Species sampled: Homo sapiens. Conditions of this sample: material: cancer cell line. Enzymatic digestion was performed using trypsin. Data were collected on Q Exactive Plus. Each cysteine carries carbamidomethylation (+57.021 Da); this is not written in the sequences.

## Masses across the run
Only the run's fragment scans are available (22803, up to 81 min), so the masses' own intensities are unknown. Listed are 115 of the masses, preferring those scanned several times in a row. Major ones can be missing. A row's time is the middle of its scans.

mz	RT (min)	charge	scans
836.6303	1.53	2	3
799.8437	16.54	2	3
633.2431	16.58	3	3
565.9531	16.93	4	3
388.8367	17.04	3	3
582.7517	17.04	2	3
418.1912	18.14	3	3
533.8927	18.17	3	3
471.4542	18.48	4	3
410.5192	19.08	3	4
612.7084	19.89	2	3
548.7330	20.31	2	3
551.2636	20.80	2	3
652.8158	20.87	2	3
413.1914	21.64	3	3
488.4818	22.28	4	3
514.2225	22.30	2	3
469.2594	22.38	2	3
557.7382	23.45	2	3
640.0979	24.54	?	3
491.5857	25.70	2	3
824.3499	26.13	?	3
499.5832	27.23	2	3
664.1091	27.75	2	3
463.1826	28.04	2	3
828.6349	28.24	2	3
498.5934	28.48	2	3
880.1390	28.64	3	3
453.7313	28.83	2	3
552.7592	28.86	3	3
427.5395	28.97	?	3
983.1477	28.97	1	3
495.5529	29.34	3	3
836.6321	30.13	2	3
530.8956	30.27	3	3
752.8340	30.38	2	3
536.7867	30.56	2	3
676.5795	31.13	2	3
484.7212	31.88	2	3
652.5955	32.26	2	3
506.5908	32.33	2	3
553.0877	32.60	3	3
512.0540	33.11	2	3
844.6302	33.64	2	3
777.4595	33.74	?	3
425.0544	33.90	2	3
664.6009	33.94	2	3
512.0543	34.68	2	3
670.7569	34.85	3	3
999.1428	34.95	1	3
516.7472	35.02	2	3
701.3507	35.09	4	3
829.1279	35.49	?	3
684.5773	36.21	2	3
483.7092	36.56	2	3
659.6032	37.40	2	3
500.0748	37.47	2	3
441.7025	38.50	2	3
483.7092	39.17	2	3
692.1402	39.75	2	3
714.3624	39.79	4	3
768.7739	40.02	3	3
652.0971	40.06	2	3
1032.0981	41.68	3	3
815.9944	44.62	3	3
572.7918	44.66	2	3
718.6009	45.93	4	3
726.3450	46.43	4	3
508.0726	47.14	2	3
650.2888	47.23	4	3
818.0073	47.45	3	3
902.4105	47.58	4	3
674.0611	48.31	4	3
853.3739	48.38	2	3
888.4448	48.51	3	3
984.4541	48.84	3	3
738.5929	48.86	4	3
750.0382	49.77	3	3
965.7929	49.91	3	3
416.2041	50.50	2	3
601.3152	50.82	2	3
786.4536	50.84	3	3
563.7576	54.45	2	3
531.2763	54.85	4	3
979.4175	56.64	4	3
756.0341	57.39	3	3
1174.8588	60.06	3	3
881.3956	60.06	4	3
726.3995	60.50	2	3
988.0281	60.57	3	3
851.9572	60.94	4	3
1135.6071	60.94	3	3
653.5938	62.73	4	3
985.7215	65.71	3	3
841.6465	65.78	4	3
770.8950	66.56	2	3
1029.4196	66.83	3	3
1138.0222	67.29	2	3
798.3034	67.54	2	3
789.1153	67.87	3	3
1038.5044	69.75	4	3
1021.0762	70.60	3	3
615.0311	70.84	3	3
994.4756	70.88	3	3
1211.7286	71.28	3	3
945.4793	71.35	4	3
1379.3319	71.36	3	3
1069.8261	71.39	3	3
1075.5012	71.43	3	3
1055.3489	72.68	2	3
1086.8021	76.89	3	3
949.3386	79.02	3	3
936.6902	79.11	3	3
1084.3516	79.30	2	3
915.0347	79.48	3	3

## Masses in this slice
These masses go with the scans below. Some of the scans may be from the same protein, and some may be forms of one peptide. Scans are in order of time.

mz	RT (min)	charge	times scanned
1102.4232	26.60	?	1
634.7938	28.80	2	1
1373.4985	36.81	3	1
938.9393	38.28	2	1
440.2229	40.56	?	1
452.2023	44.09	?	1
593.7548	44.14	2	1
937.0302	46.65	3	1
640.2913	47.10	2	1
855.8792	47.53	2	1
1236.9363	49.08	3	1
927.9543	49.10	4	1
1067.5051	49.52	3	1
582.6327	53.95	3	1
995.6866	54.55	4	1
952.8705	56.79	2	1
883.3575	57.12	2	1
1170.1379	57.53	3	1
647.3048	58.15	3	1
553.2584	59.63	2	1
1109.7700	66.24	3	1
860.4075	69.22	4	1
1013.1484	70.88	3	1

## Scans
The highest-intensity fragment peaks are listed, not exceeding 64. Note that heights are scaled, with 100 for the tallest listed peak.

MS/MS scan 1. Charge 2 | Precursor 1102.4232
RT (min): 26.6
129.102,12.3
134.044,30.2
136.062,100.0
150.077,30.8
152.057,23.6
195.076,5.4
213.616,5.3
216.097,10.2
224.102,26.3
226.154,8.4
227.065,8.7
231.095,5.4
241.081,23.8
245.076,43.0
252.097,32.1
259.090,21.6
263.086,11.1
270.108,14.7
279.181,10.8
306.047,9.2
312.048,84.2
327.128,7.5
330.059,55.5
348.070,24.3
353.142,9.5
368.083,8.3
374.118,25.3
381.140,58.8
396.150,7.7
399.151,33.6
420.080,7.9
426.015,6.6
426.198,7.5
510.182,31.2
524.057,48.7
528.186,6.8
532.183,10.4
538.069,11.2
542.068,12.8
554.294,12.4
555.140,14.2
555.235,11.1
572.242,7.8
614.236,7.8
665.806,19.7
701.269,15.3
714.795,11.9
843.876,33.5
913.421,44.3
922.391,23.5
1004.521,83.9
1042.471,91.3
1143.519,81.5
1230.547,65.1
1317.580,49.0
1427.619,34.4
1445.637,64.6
Call: KPAQEETEETSSQES[Phospho]AEED, probability 99%
From: High mobility group protein HMGI-C (HMGA2, P52926)
Peak assignments: y(1) 134.044, y(2) 263.086, b(2) 226.154, b(5) 554.294, b(8) 913.421, b(9) 1042.471, b(10) 1143.519, b(11) 1230.547, b(12) 1317.580, b(13) 1445.637, y(2)-H2O 245.076, y(3)-H2O 374.118, y(5)-H3PO4 532.183, b(3)-H2O 279.181, b(13)-H2O 1427.619, b(17)-H3PO4(2+) 922.391, ES[Phospho]A internal 368.083, PAQE internal 426.198

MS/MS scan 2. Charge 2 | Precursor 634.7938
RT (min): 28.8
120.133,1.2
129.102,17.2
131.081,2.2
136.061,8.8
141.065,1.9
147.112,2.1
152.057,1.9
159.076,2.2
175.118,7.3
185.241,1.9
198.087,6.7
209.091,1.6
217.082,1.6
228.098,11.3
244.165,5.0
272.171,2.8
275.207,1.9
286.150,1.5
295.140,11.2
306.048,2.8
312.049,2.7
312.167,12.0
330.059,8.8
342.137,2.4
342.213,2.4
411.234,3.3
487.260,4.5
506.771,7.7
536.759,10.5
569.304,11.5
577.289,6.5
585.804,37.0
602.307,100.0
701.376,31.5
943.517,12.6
Call: SAS[Phospho]NKVPAMQR, probability 98%
From: Zinc finger protein ZFPM2 (ZFPM2, Q8WW38)
Peak assignments: y(1) 175.118, y(5) 602.307, y(6) 701.376, y(8) 943.517, b(2) 159.076, y(2)-NH3 286.150, y(9)-H3PO4(2+) 506.771, b(2)-H2O 141.065, b(3)-H3PO4 228.098, b(4)-H3PO4 342.137, b(6)-H3PO4 569.304, a(2) 131.081, p-H3PO4(2+) 585.804, NKV internal 342.213

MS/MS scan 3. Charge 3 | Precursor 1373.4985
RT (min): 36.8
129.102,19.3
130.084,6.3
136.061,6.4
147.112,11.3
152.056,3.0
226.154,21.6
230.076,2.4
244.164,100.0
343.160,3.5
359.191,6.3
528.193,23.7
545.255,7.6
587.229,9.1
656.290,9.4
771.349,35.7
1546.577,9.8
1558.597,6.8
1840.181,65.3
Call: LGGDEDGYEEEEDENSRQS[Phospho]EDDDS[Phospho]ETEKPEADDPK, probability 10%; alternatively LGGDEDGYEEEEDENS[Phospho]RQSEDDDS[Phospho]ETEKPEADDPK, probability 10%; alternatively LGGDEDGYEEEEDENS[Phospho]RQS[Phospho]EDDDSETEKPEADDPK, probability 10%; alternatively LGGDEDGYEEEEDENSRQS[Phospho]EDDDSET[Phospho]EKPEADDPK, probability 5%; alternatively another sequence or form, probability 65%
Localization is not certain.
From: SAP30-binding protein (SAP30BP, Q9UHR5), if the peptide is right
Peak assignments (best match): y(1) 147.112, y(2) 244.164, y(3) 359.191, y(5) 545.255, y(7) 771.349, b(4) 343.160, b(6) 587.229, y(1)-H2O 129.102, y(1)-NH3 130.084, y(2)-H2O 226.154, y(6)-H2O 656.290, GGD internal 230.076, PEADD internal 528.193

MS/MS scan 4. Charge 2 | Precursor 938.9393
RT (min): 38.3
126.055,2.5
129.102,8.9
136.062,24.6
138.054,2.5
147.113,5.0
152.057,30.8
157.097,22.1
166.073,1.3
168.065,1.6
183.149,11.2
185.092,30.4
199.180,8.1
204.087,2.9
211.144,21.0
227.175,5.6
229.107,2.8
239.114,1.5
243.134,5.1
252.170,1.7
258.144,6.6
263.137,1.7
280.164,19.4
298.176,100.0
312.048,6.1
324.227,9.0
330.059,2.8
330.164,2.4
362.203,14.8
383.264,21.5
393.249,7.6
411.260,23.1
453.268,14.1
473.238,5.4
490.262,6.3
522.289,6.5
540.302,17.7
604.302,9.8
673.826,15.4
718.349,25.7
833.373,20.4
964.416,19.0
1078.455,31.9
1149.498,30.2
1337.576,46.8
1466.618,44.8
Call: SPLIESTANMDNNQSQK, probability 99%
From: Protein phosphatase 1 regulatory subunit 12A (PPP1R12A, O14974)
Peak assignments: y(1) 147.113, y(3) 362.203, y(4) 490.262, y(5) 604.302, y(6) 718.349, y(7) 833.373, y(8) 964.416, y(9) 1078.455, y(10) 1149.498, y(12) 1337.576, y(13) 1466.618, b(2) 185.092, b(3) 298.176, b(4) 411.260, b(5) 540.302, y(1)-H2O 129.102, y(2)-NH3 258.144, y(4)-NH3 473.238, b(3)-H2O 280.164, b(4)-H2O 393.249, b(5)-H2O 522.289, a(2) 157.097, a(4) 383.264, PL-CO internal 183.149, LI-CO internal 199.180, PL internal 211.144, LI internal 227.175, IE internal 243.134, PLI internal 324.227, IES internal 330.164, PLIE internal 453.268

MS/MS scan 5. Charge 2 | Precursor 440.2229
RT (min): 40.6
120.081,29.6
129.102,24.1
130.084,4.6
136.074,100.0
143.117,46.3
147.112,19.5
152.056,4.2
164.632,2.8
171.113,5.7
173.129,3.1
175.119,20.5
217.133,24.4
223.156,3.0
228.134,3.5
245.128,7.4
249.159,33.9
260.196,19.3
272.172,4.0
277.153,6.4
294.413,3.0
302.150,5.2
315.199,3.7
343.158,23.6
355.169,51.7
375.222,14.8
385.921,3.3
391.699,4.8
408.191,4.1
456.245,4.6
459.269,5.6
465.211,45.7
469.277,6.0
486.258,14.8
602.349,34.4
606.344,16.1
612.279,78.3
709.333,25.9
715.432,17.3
Call: GLPFGCTK, probability 90%
From: Heterogeneous nuclear ribonucleoprotein F (HNRNPF, P52597)
Peak assignments: y(1) 147.112, y(3) 408.191, y(4) 465.211, y(5) 612.279, y(6) 709.333, y(6)(2+) 355.169, b(2) 171.113, y(1)-H2O 129.102, y(1)-NH3 130.084, a(2) 143.117, PF-CO internal 217.133, PF internal 245.128, PFG internal 302.150, Imm-F 120.081

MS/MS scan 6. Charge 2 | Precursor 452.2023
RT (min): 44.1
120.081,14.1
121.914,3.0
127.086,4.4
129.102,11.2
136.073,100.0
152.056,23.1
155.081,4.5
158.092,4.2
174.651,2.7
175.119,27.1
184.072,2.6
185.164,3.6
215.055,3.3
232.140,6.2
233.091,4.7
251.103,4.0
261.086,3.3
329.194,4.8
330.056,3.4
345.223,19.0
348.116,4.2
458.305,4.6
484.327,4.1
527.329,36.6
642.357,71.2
Call: YDS[Phospho]LLGR, probability 95%
From: Protein phosphatase 1 regulatory subunit 12A (PPP1R12A, O14974)
Peak assignments: y(1) 175.119, y(2) 232.140, y(3) 345.223, y(4) 458.305, y(1)-NH3 158.092, y(5)-H3PO4 527.329, y(6)-H3PO4 642.357, b(2)-H2O 261.086, b(3)-H3PO4 348.116, a(2) 251.103, Imm-Y 136.073

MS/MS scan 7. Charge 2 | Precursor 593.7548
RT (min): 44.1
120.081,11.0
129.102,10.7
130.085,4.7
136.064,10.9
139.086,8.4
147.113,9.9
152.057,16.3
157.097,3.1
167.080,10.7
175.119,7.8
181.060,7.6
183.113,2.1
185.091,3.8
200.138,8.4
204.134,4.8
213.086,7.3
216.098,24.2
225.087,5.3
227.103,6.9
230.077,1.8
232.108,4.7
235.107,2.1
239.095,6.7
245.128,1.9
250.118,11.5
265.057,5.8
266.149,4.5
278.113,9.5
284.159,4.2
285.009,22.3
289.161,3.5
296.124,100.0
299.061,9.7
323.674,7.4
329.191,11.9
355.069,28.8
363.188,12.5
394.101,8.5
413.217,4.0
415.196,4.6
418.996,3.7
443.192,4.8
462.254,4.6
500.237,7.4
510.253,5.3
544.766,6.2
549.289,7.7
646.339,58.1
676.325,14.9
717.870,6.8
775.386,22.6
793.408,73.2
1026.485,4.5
Call: S[Phospho]PEFPSVSEK, probability 99%
From: Zinc finger protein ZFPM2 (ZFPM2, Q8WW38)
Peak assignments: y(1) 147.113, y(3) 363.188, y(4) 462.254, y(5) 549.289, y(6) 646.339, y(6)(2+) 323.674, y(7) 793.408, y(9)(2+) 510.253, b(2) 265.057, b(3) 394.101, y(1)-H2O 129.102, y(1)-NH3 130.085, y(7)-H2O 775.386, b(2)-H3PO4 167.080, b(3)-H3PO4 296.124, b(4)-H3PO4 443.192, p-H3PO4(2+) 544.766, PS-CO internal 157.097, PS internal 185.091, PE internal 227.103, FP internal 245.128, PSV-H2O internal 266.149, PSV internal 284.159, PSVSE internal 500.237, Imm-F 120.081

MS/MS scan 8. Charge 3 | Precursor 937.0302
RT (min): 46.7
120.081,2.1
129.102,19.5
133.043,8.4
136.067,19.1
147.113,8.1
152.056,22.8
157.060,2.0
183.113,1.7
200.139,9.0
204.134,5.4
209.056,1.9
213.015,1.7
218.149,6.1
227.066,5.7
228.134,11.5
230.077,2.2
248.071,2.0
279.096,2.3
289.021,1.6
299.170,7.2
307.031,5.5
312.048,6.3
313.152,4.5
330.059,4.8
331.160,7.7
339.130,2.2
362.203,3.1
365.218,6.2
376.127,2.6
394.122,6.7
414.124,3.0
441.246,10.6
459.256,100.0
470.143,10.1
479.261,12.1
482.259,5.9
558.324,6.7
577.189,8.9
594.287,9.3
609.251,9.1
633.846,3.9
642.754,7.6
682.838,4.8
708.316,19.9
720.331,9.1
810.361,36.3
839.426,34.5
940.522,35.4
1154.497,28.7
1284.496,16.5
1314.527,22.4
Call: SKDYDVYS[Phospho]DNDICSQESEDNFAK, probability 99%
From: Zinc finger CCCH domain-containing protein 8 (ZC3H8, Q8N5P1)
Peak assignments: y(1) 147.113, y(2) 218.149, y(3) 365.218, y(3)(2+) 183.113, y(4) 479.261, y(5) 594.287, y(7) 810.361, y(10) 1154.497, y(11) 1314.527, b(3) 331.160, b(5) 609.251, b(6) 708.316, y(1)-H2O 129.102, y(2)-H2O 200.139, b(3)-H2O 313.152, b(11)-H3PO4 1284.496, b(11)-H3PO4(2+) 642.754, CSQ internal 376.127, DYD internal 394.122, Imm-F 120.081, Imm-C(cam) 133.043

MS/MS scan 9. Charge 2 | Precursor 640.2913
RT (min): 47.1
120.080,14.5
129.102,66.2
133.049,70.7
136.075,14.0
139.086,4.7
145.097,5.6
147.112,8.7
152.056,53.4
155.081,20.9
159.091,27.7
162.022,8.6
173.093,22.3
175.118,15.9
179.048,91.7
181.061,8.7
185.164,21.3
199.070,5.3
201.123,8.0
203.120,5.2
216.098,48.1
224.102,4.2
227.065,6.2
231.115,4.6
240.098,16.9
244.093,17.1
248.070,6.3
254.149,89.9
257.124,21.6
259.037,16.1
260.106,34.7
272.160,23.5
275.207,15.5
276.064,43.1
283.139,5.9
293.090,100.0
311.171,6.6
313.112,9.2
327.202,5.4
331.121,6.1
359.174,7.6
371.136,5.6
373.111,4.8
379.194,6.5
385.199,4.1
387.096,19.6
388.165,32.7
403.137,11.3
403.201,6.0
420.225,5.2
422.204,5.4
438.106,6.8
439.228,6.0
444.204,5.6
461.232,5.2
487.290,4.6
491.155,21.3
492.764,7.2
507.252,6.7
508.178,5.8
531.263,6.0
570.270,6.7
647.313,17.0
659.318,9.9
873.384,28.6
Call: ATVMQQLSQNC, probability 99%
From: Replication factor C subunit 4 (RFC4, P35249)
Peak assignments: y(1) 179.048, y(2) 293.090, y(4) 508.178, b(2) 173.093, b(3) 272.160, b(4) 403.201, b(5) 531.263, b(6) 659.318, y(2)-NH3 276.064, y(3)-H2O 403.137, y(4)-NH3 491.155, b(2)-H2O 155.081, b(3)-H2O 254.149, a(2) 145.097, VMQ internal 359.174, MQQ internal 388.165

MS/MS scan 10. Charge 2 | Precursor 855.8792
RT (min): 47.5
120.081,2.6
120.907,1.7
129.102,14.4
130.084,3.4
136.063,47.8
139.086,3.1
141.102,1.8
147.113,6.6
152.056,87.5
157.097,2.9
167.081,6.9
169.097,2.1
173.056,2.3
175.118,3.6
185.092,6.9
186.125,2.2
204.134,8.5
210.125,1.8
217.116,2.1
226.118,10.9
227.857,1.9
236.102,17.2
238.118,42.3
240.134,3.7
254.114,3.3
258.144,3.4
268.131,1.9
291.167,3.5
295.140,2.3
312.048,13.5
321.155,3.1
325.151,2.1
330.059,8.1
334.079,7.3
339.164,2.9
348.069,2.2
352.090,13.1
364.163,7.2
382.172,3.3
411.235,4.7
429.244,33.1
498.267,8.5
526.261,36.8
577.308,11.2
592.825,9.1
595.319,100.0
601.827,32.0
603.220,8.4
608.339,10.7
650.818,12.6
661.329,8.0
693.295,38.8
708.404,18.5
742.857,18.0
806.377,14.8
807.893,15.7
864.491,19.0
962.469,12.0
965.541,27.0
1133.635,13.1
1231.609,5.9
Call: GAPSS[Phospho]PATGVLPS[Phospho]PQGK, probability 95%
From: Nucleoporin NUP188 (NUP188, Q5SRE5)
Peak assignments: y(1) 147.113, y(2) 204.134, y(4) 429.244, y(6) 693.295, y(7) 806.377, y(9) 962.469, y(12) 1231.609, b(3) 226.118, y(1)-H2O 129.102, y(1)-NH3 130.084, y(2)-H2O 186.125, y(4)-H2O 411.235, y(5)-H3PO4 498.267, y(6)-H3PO4 595.319, y(7)-H3PO4 708.404, y(9)-H3PO4 864.491, y(10)-H3PO4 965.541, y(12)-H3PO4 1133.635, y(13)-H3PO4(2+) 650.818, y(15)-H3PO4(2+) 742.857, b(4)-H2O 295.140, b(5)-H3PO4 382.172, AP-CO internal 141.102, GV internal 157.097, PS-H2O internal 167.081, AP internal 169.097, PS internal 185.092, TGV-H2O internal 240.134, TGV internal 258.144, PSS[Phospho]-H2O internal 334.079, PSS[Phospho] internal 352.090

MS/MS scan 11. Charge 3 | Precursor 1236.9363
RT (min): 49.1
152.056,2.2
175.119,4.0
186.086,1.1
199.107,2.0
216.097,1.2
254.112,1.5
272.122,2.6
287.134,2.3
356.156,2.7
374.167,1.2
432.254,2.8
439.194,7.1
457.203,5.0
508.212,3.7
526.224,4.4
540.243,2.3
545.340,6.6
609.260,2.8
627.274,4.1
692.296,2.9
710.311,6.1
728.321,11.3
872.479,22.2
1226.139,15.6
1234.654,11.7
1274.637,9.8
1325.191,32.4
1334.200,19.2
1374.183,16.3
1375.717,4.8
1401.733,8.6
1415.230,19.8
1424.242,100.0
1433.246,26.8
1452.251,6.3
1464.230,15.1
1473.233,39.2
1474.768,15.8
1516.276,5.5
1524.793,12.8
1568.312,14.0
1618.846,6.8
Call: GGASTTSTTPTPTPSSTSTSRPVPTAQLS[Phospho]PTEISAVR, probability 75%; alternatively another sequence or form, probability 25%
From: Nucleolar protein 4-like (NOL4L, Q96MY1), if the peptide is right
Peak assignments: y(1) 175.119, y(4) 432.254, y(5) 545.340, y(8) 872.479, y(26)(2+) 1374.183, y(28)(2+) 1473.233, b(3) 186.086, b(5) 374.167, y(24)-H3PO4(2+) 1226.139, y(26)-H3PO4(2+) 1325.191, y(27)-H3PO4(2+) 1375.717, y(28)-H3PO4(2+) 1424.242, y(28)-H2O(2+) 1464.230, y(29)-H3PO4(2+) 1474.768, b(5)-H2O 356.156, b(6)-H2O 457.203, TP internal 199.107, GAS internal 216.097, PSS-H2O internal 254.112, PSS internal 272.122

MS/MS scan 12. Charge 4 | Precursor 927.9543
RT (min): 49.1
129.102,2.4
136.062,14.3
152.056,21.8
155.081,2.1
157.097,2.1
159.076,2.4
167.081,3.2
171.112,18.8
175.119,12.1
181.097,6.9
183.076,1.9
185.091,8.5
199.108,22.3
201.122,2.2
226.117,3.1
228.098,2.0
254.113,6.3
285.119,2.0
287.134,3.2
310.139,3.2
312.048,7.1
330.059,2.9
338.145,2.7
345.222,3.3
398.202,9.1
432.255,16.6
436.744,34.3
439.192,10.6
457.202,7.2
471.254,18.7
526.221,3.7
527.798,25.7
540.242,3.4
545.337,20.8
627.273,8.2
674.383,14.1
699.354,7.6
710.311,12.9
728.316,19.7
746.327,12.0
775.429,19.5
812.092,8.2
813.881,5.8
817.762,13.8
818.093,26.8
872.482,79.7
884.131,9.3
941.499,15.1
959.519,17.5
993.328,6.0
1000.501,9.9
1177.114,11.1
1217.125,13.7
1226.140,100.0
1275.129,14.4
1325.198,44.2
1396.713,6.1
Call: GGASTTSTTPTPTPSSTSTSRPVPTAQLS[Phospho]PTEISAVR, probability 75%; alternatively another sequence or form, probability 25%
From: Nucleolar protein 4-like (NOL4L, Q96MY1), if the peptide is right
Peak assignments: y(1) 175.119, y(3) 345.222, y(4) 432.255, y(5) 545.337, y(6) 674.383, y(7) 775.429, y(8) 872.482, y(8)(2+) 436.744, y(24)(2+) 1275.129, y(9)-H3PO4 941.499, y(9)-H3PO4(2+) 471.254, y(10)-H3PO4(2+) 527.798, y(24)-H3PO4(2+) 1226.140, y(26)-H3PO4(2+) 1325.198, b(6)-H2O 457.202, b(9)-H2O 746.327, PS-CO internal 157.097, AS internal 159.076, PS-H2O internal 167.081, AV internal 171.112, TP-H2O internal 181.097, PS internal 185.091, TP internal 199.108, IS internal 201.122, PTAQ internal 398.202

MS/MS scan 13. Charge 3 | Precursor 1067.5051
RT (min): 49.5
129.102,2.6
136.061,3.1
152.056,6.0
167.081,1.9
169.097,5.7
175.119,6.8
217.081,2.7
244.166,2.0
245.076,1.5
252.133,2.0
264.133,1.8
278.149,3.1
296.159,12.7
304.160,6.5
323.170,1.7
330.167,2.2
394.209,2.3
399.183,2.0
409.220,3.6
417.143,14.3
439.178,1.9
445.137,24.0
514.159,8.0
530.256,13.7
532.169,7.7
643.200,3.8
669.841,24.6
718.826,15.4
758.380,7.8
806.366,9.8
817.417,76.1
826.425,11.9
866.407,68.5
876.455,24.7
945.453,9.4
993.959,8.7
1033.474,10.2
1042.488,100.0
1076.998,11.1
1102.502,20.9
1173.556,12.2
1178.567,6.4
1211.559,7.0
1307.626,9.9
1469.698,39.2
Call: AAVPTSHPPEDAPAQPPTPGPAAS[Phospho]PEQLSFR, probability 90%
From: Protein scribble homolog (SCRIB, Q14160)
Peak assignments: y(1) 175.119, y(3) 409.220, y(7) 876.455, y(13)(2+) 718.826, y(16)(2+) 866.407, b(11) 1102.502, b(12) 1173.556, b(15) 1469.698, b(25)(2+) 1211.559, y(13)-H3PO4(2+) 669.841, y(16)-H3PO4(2+) 817.417, AP internal 169.097, ED-CO internal 217.081, ED internal 245.076, PGP internal 252.133, PPT-H2O internal 278.149, PPT internal 296.159, QPP internal 323.170, PAQP internal 394.209, PPED internal 439.178

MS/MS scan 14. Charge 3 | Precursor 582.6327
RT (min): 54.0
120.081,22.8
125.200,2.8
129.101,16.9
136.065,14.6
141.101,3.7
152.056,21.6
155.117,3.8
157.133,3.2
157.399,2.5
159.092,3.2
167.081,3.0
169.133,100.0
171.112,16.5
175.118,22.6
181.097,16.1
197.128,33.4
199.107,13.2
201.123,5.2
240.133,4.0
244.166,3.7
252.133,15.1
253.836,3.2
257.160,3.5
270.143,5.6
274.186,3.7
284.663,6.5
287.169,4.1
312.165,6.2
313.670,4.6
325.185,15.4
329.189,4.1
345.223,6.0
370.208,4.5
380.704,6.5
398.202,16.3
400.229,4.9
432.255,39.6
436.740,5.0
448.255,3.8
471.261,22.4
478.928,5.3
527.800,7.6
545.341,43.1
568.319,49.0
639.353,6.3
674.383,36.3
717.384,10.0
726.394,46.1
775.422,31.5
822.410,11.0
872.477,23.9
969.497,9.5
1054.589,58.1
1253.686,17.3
Call: PVPTAQLS[Phospho]PTEISAVR, probability 99%
From: Nucleolar protein 4-like (NOL4L, Q96MY1)
Peak assignments: y(1) 175.118, y(2) 274.186, y(3) 345.223, y(4) 432.255, y(5) 545.341, y(6) 674.383, y(7) 775.422, y(8) 872.477, y(8)(2+) 436.740, b(2) 197.128, y(2)-NH3 257.160, y(9)-H3PO4(2+) 471.261, y(10)-H3PO4 1054.589, y(10)-H3PO4(2+) 527.800, y(12)-H3PO4 1253.686, y(14)-H3PO4(2+) 726.394, b(5)-H2O 448.255, a(2) 169.133, AV internal 171.112, PT-H2O internal 181.097, PT internal 199.107, IS internal 201.123, PTA-H2O internal 252.133, PTA internal 270.143, PTAQ internal 398.202

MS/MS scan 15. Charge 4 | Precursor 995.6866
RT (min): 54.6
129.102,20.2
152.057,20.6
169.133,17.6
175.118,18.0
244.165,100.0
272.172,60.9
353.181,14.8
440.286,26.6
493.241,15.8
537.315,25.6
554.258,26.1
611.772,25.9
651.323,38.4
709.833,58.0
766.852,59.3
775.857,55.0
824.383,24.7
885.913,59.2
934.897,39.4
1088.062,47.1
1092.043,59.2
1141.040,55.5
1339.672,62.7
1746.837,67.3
Call: no confident match

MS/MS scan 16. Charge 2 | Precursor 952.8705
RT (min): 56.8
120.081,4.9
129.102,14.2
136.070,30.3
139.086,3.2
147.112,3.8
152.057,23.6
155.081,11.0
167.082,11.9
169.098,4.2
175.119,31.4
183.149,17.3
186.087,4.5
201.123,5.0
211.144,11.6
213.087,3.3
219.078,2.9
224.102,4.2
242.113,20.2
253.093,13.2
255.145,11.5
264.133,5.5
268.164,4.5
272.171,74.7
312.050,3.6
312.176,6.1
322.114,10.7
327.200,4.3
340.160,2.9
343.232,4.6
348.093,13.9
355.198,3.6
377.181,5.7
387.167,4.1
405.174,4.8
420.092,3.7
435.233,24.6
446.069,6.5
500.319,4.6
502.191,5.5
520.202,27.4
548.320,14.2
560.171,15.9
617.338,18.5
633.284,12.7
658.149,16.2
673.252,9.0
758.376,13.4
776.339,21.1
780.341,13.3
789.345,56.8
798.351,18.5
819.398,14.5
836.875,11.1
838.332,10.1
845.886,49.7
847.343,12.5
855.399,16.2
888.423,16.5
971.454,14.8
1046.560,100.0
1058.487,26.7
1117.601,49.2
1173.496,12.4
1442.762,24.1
Call: LPGSYDS[Phospho]TSSDS[Phospho]LYPR, probability 75%; alternatively LPGSYDSTS[Phospho]SDS[Phospho]LYPR, probability 10%; alternatively LPGSYDST[Phospho]SSDS[Phospho]LYPR, probability 5%
Localization is not certain.
From: Linker for activation of T-cells family member 1 (LAT, O43561)
Peak assignments (best match): y(1) 175.119, y(2) 272.171, y(3) 435.233, y(4) 548.320, b(2) 211.144, b(3) 268.164, b(4) 355.198, b(6) 633.284, y(2)-NH3 255.145, y(5)-H3PO4 617.338, y(7)-H3PO4 819.398, y(15)-H3PO4(2+) 847.343, a(2) 183.149, a(4) 327.200, PGS-H2O internal 224.102, PGS internal 242.113, PGSY internal 405.174, PGSYD internal 520.202

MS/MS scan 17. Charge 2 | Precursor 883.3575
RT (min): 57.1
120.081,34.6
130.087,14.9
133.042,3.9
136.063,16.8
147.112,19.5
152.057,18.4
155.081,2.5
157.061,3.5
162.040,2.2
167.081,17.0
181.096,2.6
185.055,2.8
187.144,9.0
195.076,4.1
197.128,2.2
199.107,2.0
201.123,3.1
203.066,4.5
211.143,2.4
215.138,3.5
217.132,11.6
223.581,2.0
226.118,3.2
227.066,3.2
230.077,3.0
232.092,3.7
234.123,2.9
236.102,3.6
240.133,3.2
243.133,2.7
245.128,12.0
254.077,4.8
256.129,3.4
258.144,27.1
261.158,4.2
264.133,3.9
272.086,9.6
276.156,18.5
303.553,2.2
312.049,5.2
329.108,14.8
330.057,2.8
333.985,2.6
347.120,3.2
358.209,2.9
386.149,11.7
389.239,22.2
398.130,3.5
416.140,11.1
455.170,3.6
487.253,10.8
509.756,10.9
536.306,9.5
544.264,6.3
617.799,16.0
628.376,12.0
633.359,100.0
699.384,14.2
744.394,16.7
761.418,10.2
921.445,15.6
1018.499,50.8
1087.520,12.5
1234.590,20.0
Call: DSSGSFS[Phospho]PCQPFLEK, probability 99%
From: Uncharacterized protein C15orf39 (C15orf39, Q6ZRI6)
Peak assignments: y(1) 147.112, y(2) 276.156, y(3) 389.239, y(4) 536.306, y(5) 633.359, y(6) 761.418, y(7) 921.445, y(8) 1018.499, y(8)(2+) 509.756, b(2) 203.066, b(4) 347.120, y(1)-NH3 130.087, y(2)-H2O 258.144, y(6)-NH3 744.394, y(9)-H3PO4 1087.520, y(9)-H3PO4(2+) 544.264, y(10)-H3PO4 1234.590, y(10)-H3PO4(2+) 617.799, b(2)-H2O 185.055, b(3)-H2O 272.086, b(4)-H2O 329.108, b(5)-H2O 416.140, LE-CO internal 215.138, PF-CO internal 217.132, QP internal 226.118, SSG internal 232.092, LE internal 243.133, PF internal 245.128, FL internal 261.158, PFL internal 358.209, PCQ internal 386.149, PFLE internal 487.253, Imm-F 120.081, Imm-C(cam) 133.042

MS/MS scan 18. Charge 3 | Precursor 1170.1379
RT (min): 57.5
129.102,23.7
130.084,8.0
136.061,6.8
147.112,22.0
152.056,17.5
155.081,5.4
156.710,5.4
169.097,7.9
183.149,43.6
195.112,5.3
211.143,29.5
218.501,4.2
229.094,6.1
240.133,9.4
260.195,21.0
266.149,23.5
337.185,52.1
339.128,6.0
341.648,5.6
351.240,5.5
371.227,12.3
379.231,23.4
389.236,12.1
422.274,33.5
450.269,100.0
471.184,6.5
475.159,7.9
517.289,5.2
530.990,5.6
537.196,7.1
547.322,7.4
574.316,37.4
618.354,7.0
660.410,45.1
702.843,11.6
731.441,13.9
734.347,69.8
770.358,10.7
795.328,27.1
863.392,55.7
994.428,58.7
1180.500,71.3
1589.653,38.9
Call: LPPAAPIADSENNNSTMAS[Phospho]AS[Phospho]EGEMECGQELK, probability 45%; alternatively LPPAAPIADSENNNS[Phospho]TMAS[Phospho]ASEGEMECGQELK, probability 10%; alternatively LPPAAPIADSENNNST[Phospho]MAS[Phospho]ASEGEMECGQELK, probability 10%; alternatively LPPAAPIADS[Phospho]ENNNSTMAS[Phospho]ASEGEMECGQELK, probability 5%; alternatively another sequence or form, probability 30%
Localization is not certain.
From: E3 ubiquitin-protein ligase RNF213 (RNF213, Q63HN8), if the peptide is right
Peak assignments (best match): y(1) 147.112, y(2) 260.195, y(3) 389.236, y(4) 517.289, y(5) 574.316, y(6) 734.347, y(7) 863.392, y(8) 994.428, y(10) 1180.500, b(2) 211.143, b(4) 379.231, b(5) 450.269, b(6) 547.322, b(7) 660.410, b(8) 731.441, y(1)-H2O 129.102, y(1)-NH3 130.084, y(3)-H2O 371.227, a(2) 183.149, a(4) 351.240, a(5) 422.274, PA internal 169.097, PP internal 195.112, NN internal 229.094, PAA internal 240.133, PPA internal 266.149, PPAA internal 337.185, ECGQ internal 475.159

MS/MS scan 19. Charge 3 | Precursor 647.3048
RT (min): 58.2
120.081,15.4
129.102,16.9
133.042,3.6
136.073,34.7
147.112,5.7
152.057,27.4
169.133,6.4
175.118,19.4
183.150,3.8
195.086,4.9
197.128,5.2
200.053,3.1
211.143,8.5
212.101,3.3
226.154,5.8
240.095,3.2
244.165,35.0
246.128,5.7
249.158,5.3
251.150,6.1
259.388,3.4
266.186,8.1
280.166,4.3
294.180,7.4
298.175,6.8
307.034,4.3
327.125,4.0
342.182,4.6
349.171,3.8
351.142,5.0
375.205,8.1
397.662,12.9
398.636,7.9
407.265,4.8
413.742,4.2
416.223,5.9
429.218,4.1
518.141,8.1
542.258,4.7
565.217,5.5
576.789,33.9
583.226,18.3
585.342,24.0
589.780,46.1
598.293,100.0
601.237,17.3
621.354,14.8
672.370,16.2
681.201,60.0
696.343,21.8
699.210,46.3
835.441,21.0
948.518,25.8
Call: HGS[Phospho]SSYPPVIYSPLMPK, probability 60%; alternatively HGSS[Phospho]SYPPVIYSPLMPK, probability 30%
Localization is not certain.
From: Zinc finger protein ZFPM2 (ZFPM2, Q8WW38)
Peak assignments (best match): y(1) 147.112, y(2) 244.165, y(3) 375.205, y(5) 585.342, y(6) 672.370, y(7) 835.441, y(8) 948.518, y(11)(2+) 621.354, b(2) 195.086, b(6) 699.210, b(7)(2+) 398.636, y(1)-H2O 129.102, y(2)-H2O 226.154, b(4)-H3PO4 351.142, b(5)-H2O 518.141, b(6)-H3PO4 601.237, b(6)-H2O 681.201, PV-CO internal 169.133, PL-CO internal 183.150, PV internal 197.128, PL internal 211.143, SPL-H2O internal 280.166, PPV internal 294.180, SPL internal 298.175, PLM internal 342.182, PPVI internal 407.265, SPLM internal 429.218, Imm-Y 136.073

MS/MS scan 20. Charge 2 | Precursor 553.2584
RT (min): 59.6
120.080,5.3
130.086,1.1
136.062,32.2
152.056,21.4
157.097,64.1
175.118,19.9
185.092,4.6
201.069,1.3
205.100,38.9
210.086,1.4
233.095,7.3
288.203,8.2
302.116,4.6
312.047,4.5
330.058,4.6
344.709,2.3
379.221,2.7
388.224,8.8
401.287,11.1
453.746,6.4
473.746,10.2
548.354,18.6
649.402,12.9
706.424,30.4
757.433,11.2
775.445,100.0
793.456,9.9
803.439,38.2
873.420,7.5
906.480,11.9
Call: TMS[Phospho]GTFLLR, probability 99%
From: Signal transducer and activator of transcription 2 (STAT2, P52630)
Peak assignments: y(1) 175.118, y(2) 288.203, y(3) 401.287, y(4) 548.354, y(5) 649.402, y(6) 706.424, y(7) 873.420, b(2) 233.095, y(6)-H2O(2+) 344.709, y(7)-H3PO4 775.445, y(7)-H3PO4(2+) 388.224, y(8)-H3PO4 906.480, y(8)-H3PO4(2+) 453.746, b(3)-H3PO4 302.116, a(2) 205.100, Imm-F 120.080

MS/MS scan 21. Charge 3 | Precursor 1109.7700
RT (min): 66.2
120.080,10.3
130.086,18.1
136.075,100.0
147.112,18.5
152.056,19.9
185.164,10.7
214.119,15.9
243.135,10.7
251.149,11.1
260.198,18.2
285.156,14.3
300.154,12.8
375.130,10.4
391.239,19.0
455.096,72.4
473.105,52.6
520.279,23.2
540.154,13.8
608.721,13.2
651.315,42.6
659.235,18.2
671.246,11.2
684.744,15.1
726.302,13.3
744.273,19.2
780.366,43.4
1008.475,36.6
Call: HLS[Phospho]PNDNENDTSYVIES[Phospho]DEDLEMEMLK, probability 55%; alternatively HLS[Phospho]PNDNENDTS[Phospho]YVIESDEDLEMEMLK, probability 20%; alternatively HLS[Phospho]PNDNENDTSY[Phospho]VIESDEDLEMEMLK, probability 10%; alternatively HLS[Phospho]PNDNENDT[Phospho]SYVIESDEDLEMEMLK, probability 5%
Localization is not certain.
From: Bifunctional 3'-5' exonuclease/ATP-dependent helicase WRN (WRN, Q14191)
Peak assignments (best match): y(1) 147.112, y(2) 260.198, y(3) 391.239, y(4) 520.279, y(5) 651.315, y(6) 780.366, y(8) 1008.475, b(2) 251.149, b(6) 744.273, b(10)(2+) 608.721, b(11)(2+) 659.235, y(1)-NH3 130.086, IE internal 243.135, Imm-Y 136.075

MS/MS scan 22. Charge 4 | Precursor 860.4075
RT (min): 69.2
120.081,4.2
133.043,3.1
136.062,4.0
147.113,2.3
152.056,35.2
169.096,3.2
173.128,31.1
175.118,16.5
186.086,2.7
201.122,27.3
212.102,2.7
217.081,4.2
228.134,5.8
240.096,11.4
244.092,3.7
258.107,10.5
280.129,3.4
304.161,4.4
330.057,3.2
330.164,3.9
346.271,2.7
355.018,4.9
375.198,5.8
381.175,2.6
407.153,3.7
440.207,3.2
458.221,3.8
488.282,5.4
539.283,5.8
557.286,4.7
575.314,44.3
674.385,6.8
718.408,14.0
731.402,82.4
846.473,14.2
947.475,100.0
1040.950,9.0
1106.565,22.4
Call: SLEQYDQVLDGAHGAS[Phospho]LTDLANLSEGVSLAER, probability 55%; alternatively SLEQYDQVLDGAHGASLT[Phospho]DLANLSEGVSLAER, probability 20%; alternatively SLEQY[Phospho]DQVLDGAHGASLTDLANLSEGVSLAER, probability 10%
Localization is not certain.
From: Epidermal growth factor receptor substrate 15-like 1 (EPS15L1, Q9UBC2)
Peak assignments (best match): y(1) 175.118, y(2) 304.161, y(3) 375.198, y(4) 488.282, y(5) 575.314, y(6) 674.385, y(7) 731.402, y(9) 947.475, b(2) 201.122, b(3) 330.164, b(4) 458.221, b(19)(2+) 1040.950, b(4)-H2O 440.207, a(2) 173.128, AN internal 186.086, TD internal 217.081, QV internal 228.134, EQ-H2O internal 240.096, DQ internal 244.092, EQ internal 258.107, QYD internal 407.153

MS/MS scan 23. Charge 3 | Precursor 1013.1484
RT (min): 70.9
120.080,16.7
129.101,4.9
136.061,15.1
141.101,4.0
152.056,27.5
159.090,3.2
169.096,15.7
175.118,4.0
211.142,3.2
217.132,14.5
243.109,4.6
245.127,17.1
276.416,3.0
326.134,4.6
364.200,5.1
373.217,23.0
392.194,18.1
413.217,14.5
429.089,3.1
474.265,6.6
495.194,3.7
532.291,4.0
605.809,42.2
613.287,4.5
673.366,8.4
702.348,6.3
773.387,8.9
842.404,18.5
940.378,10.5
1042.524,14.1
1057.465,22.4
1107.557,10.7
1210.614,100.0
Call: NQGETPTTEVPAPFFLPASLS[Phospho]ANNTPTR, probability 90%
From: Cell division cycle protein 23 homolog (CDC23, Q9UJX2)
Peak assignments: y(1) 175.118, y(3) 373.217, y(4) 474.265, y(6) 702.348, y(7) 773.387, y(8) 940.378, b(2) 243.109, b(10) 1057.465, y(8)-H3PO4 842.404, y(10)-H3PO4 1042.524, y(12)-H3PO4 1210.614, y(12)-H3PO4(2+) 605.809, PA-CO internal 141.101, PA internal 169.096, LP internal 211.142, PF-CO internal 217.132, PF internal 245.127, PFF internal 392.194, PAPF internal 413.217, PAPFFL internal 673.366, Imm-F 120.080

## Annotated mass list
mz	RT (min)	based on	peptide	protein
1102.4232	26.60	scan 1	KPAQEETEETSSQES[Phospho]AEED	HMGA2
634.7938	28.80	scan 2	SAS[Phospho]NKVPAMQR	ZFPM2
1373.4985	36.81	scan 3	LGGDEDGYEEEEDENSRQS[Phospho]EDDDS[Phospho]ETEKPEADDPK (only a guess)	SAP30BP, if the peptide is right
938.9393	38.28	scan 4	SPLIESTANMDNNQSQK	PPP1R12A
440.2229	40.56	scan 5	GLPFGCTK	HNRNPF
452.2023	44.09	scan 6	YDS[Phospho]LLGR	PPP1R12A
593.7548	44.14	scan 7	S[Phospho]PEFPSVSEK	ZFPM2
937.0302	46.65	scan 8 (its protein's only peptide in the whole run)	SKDYDVYS[Phospho]DNDICSQESEDNFAK	ZC3H8 (rests on one peptide)
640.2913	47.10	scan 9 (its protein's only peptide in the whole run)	ATVMQQLSQNC	RFC4 (rests on one peptide)
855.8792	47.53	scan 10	GAPSS[Phospho]PATGVLPS[Phospho]PQGK	NUP188
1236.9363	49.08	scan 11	GGASTTSTTPTPTPSSTSTSRPVPTAQLS[Phospho]PTEISAVR (uncertain)	NOL4L, if the peptide is right
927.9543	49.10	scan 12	GGASTTSTTPTPTPSSTSTSRPVPTAQLS[Phospho]PTEISAVR (uncertain)	NOL4L, if the peptide is right
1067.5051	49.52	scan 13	AAVPTSHPPEDAPAQPPTPGPAAS[Phospho]PEQLSFR	SCRIB
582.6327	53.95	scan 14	PVPTAQLS[Phospho]PTEISAVR	NOL4L
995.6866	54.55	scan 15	unknown	-
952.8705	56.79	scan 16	LPGSYDS[Phospho]TSSDS[Phospho]LYPR (site uncertain)	LAT
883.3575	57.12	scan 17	DSSGSFS[Phospho]PCQPFLEK	C15orf39
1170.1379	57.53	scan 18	LPPAAPIADSENNNSTMAS[Phospho]AS[Phospho]EGEMECGQELK (only a guess)	RNF213, if the peptide is right
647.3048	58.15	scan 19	HGS[Phospho]SSYPPVIYSPLMPK (site uncertain)	ZFPM2
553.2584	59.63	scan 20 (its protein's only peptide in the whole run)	TMS[Phospho]GTFLLR	STAT2 (rests on one peptide)
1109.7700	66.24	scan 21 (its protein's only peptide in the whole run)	HLS[Phospho]PNDNENDTSYVIES[Phospho]DEDLEMEMLK (site uncertain)	WRN (rests on one peptide)
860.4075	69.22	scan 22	SLEQYDQVLDGAHGAS[Phospho]LTDLANLSEGVSLAER (site uncertain)	EPS15L1
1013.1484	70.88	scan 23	NQGETPTTEVPAPFFLPASLS[Phospho]ANNTPTR	CDC23

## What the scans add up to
- Scans 2, 7 and 19: 3 peptides of Zinc finger protein ZFPM2 (ZFPM2, Q8WW38). These scans cover residues 530-546, 581-590 and 721-731 of its 1151 residues.
- Scans 4 and 6: 2 peptides of Protein phosphatase 1 regulatory subunit 12A (PPP1R12A, O14974). These scans cover residues 299-315 and 901-907 of its 1030 residues.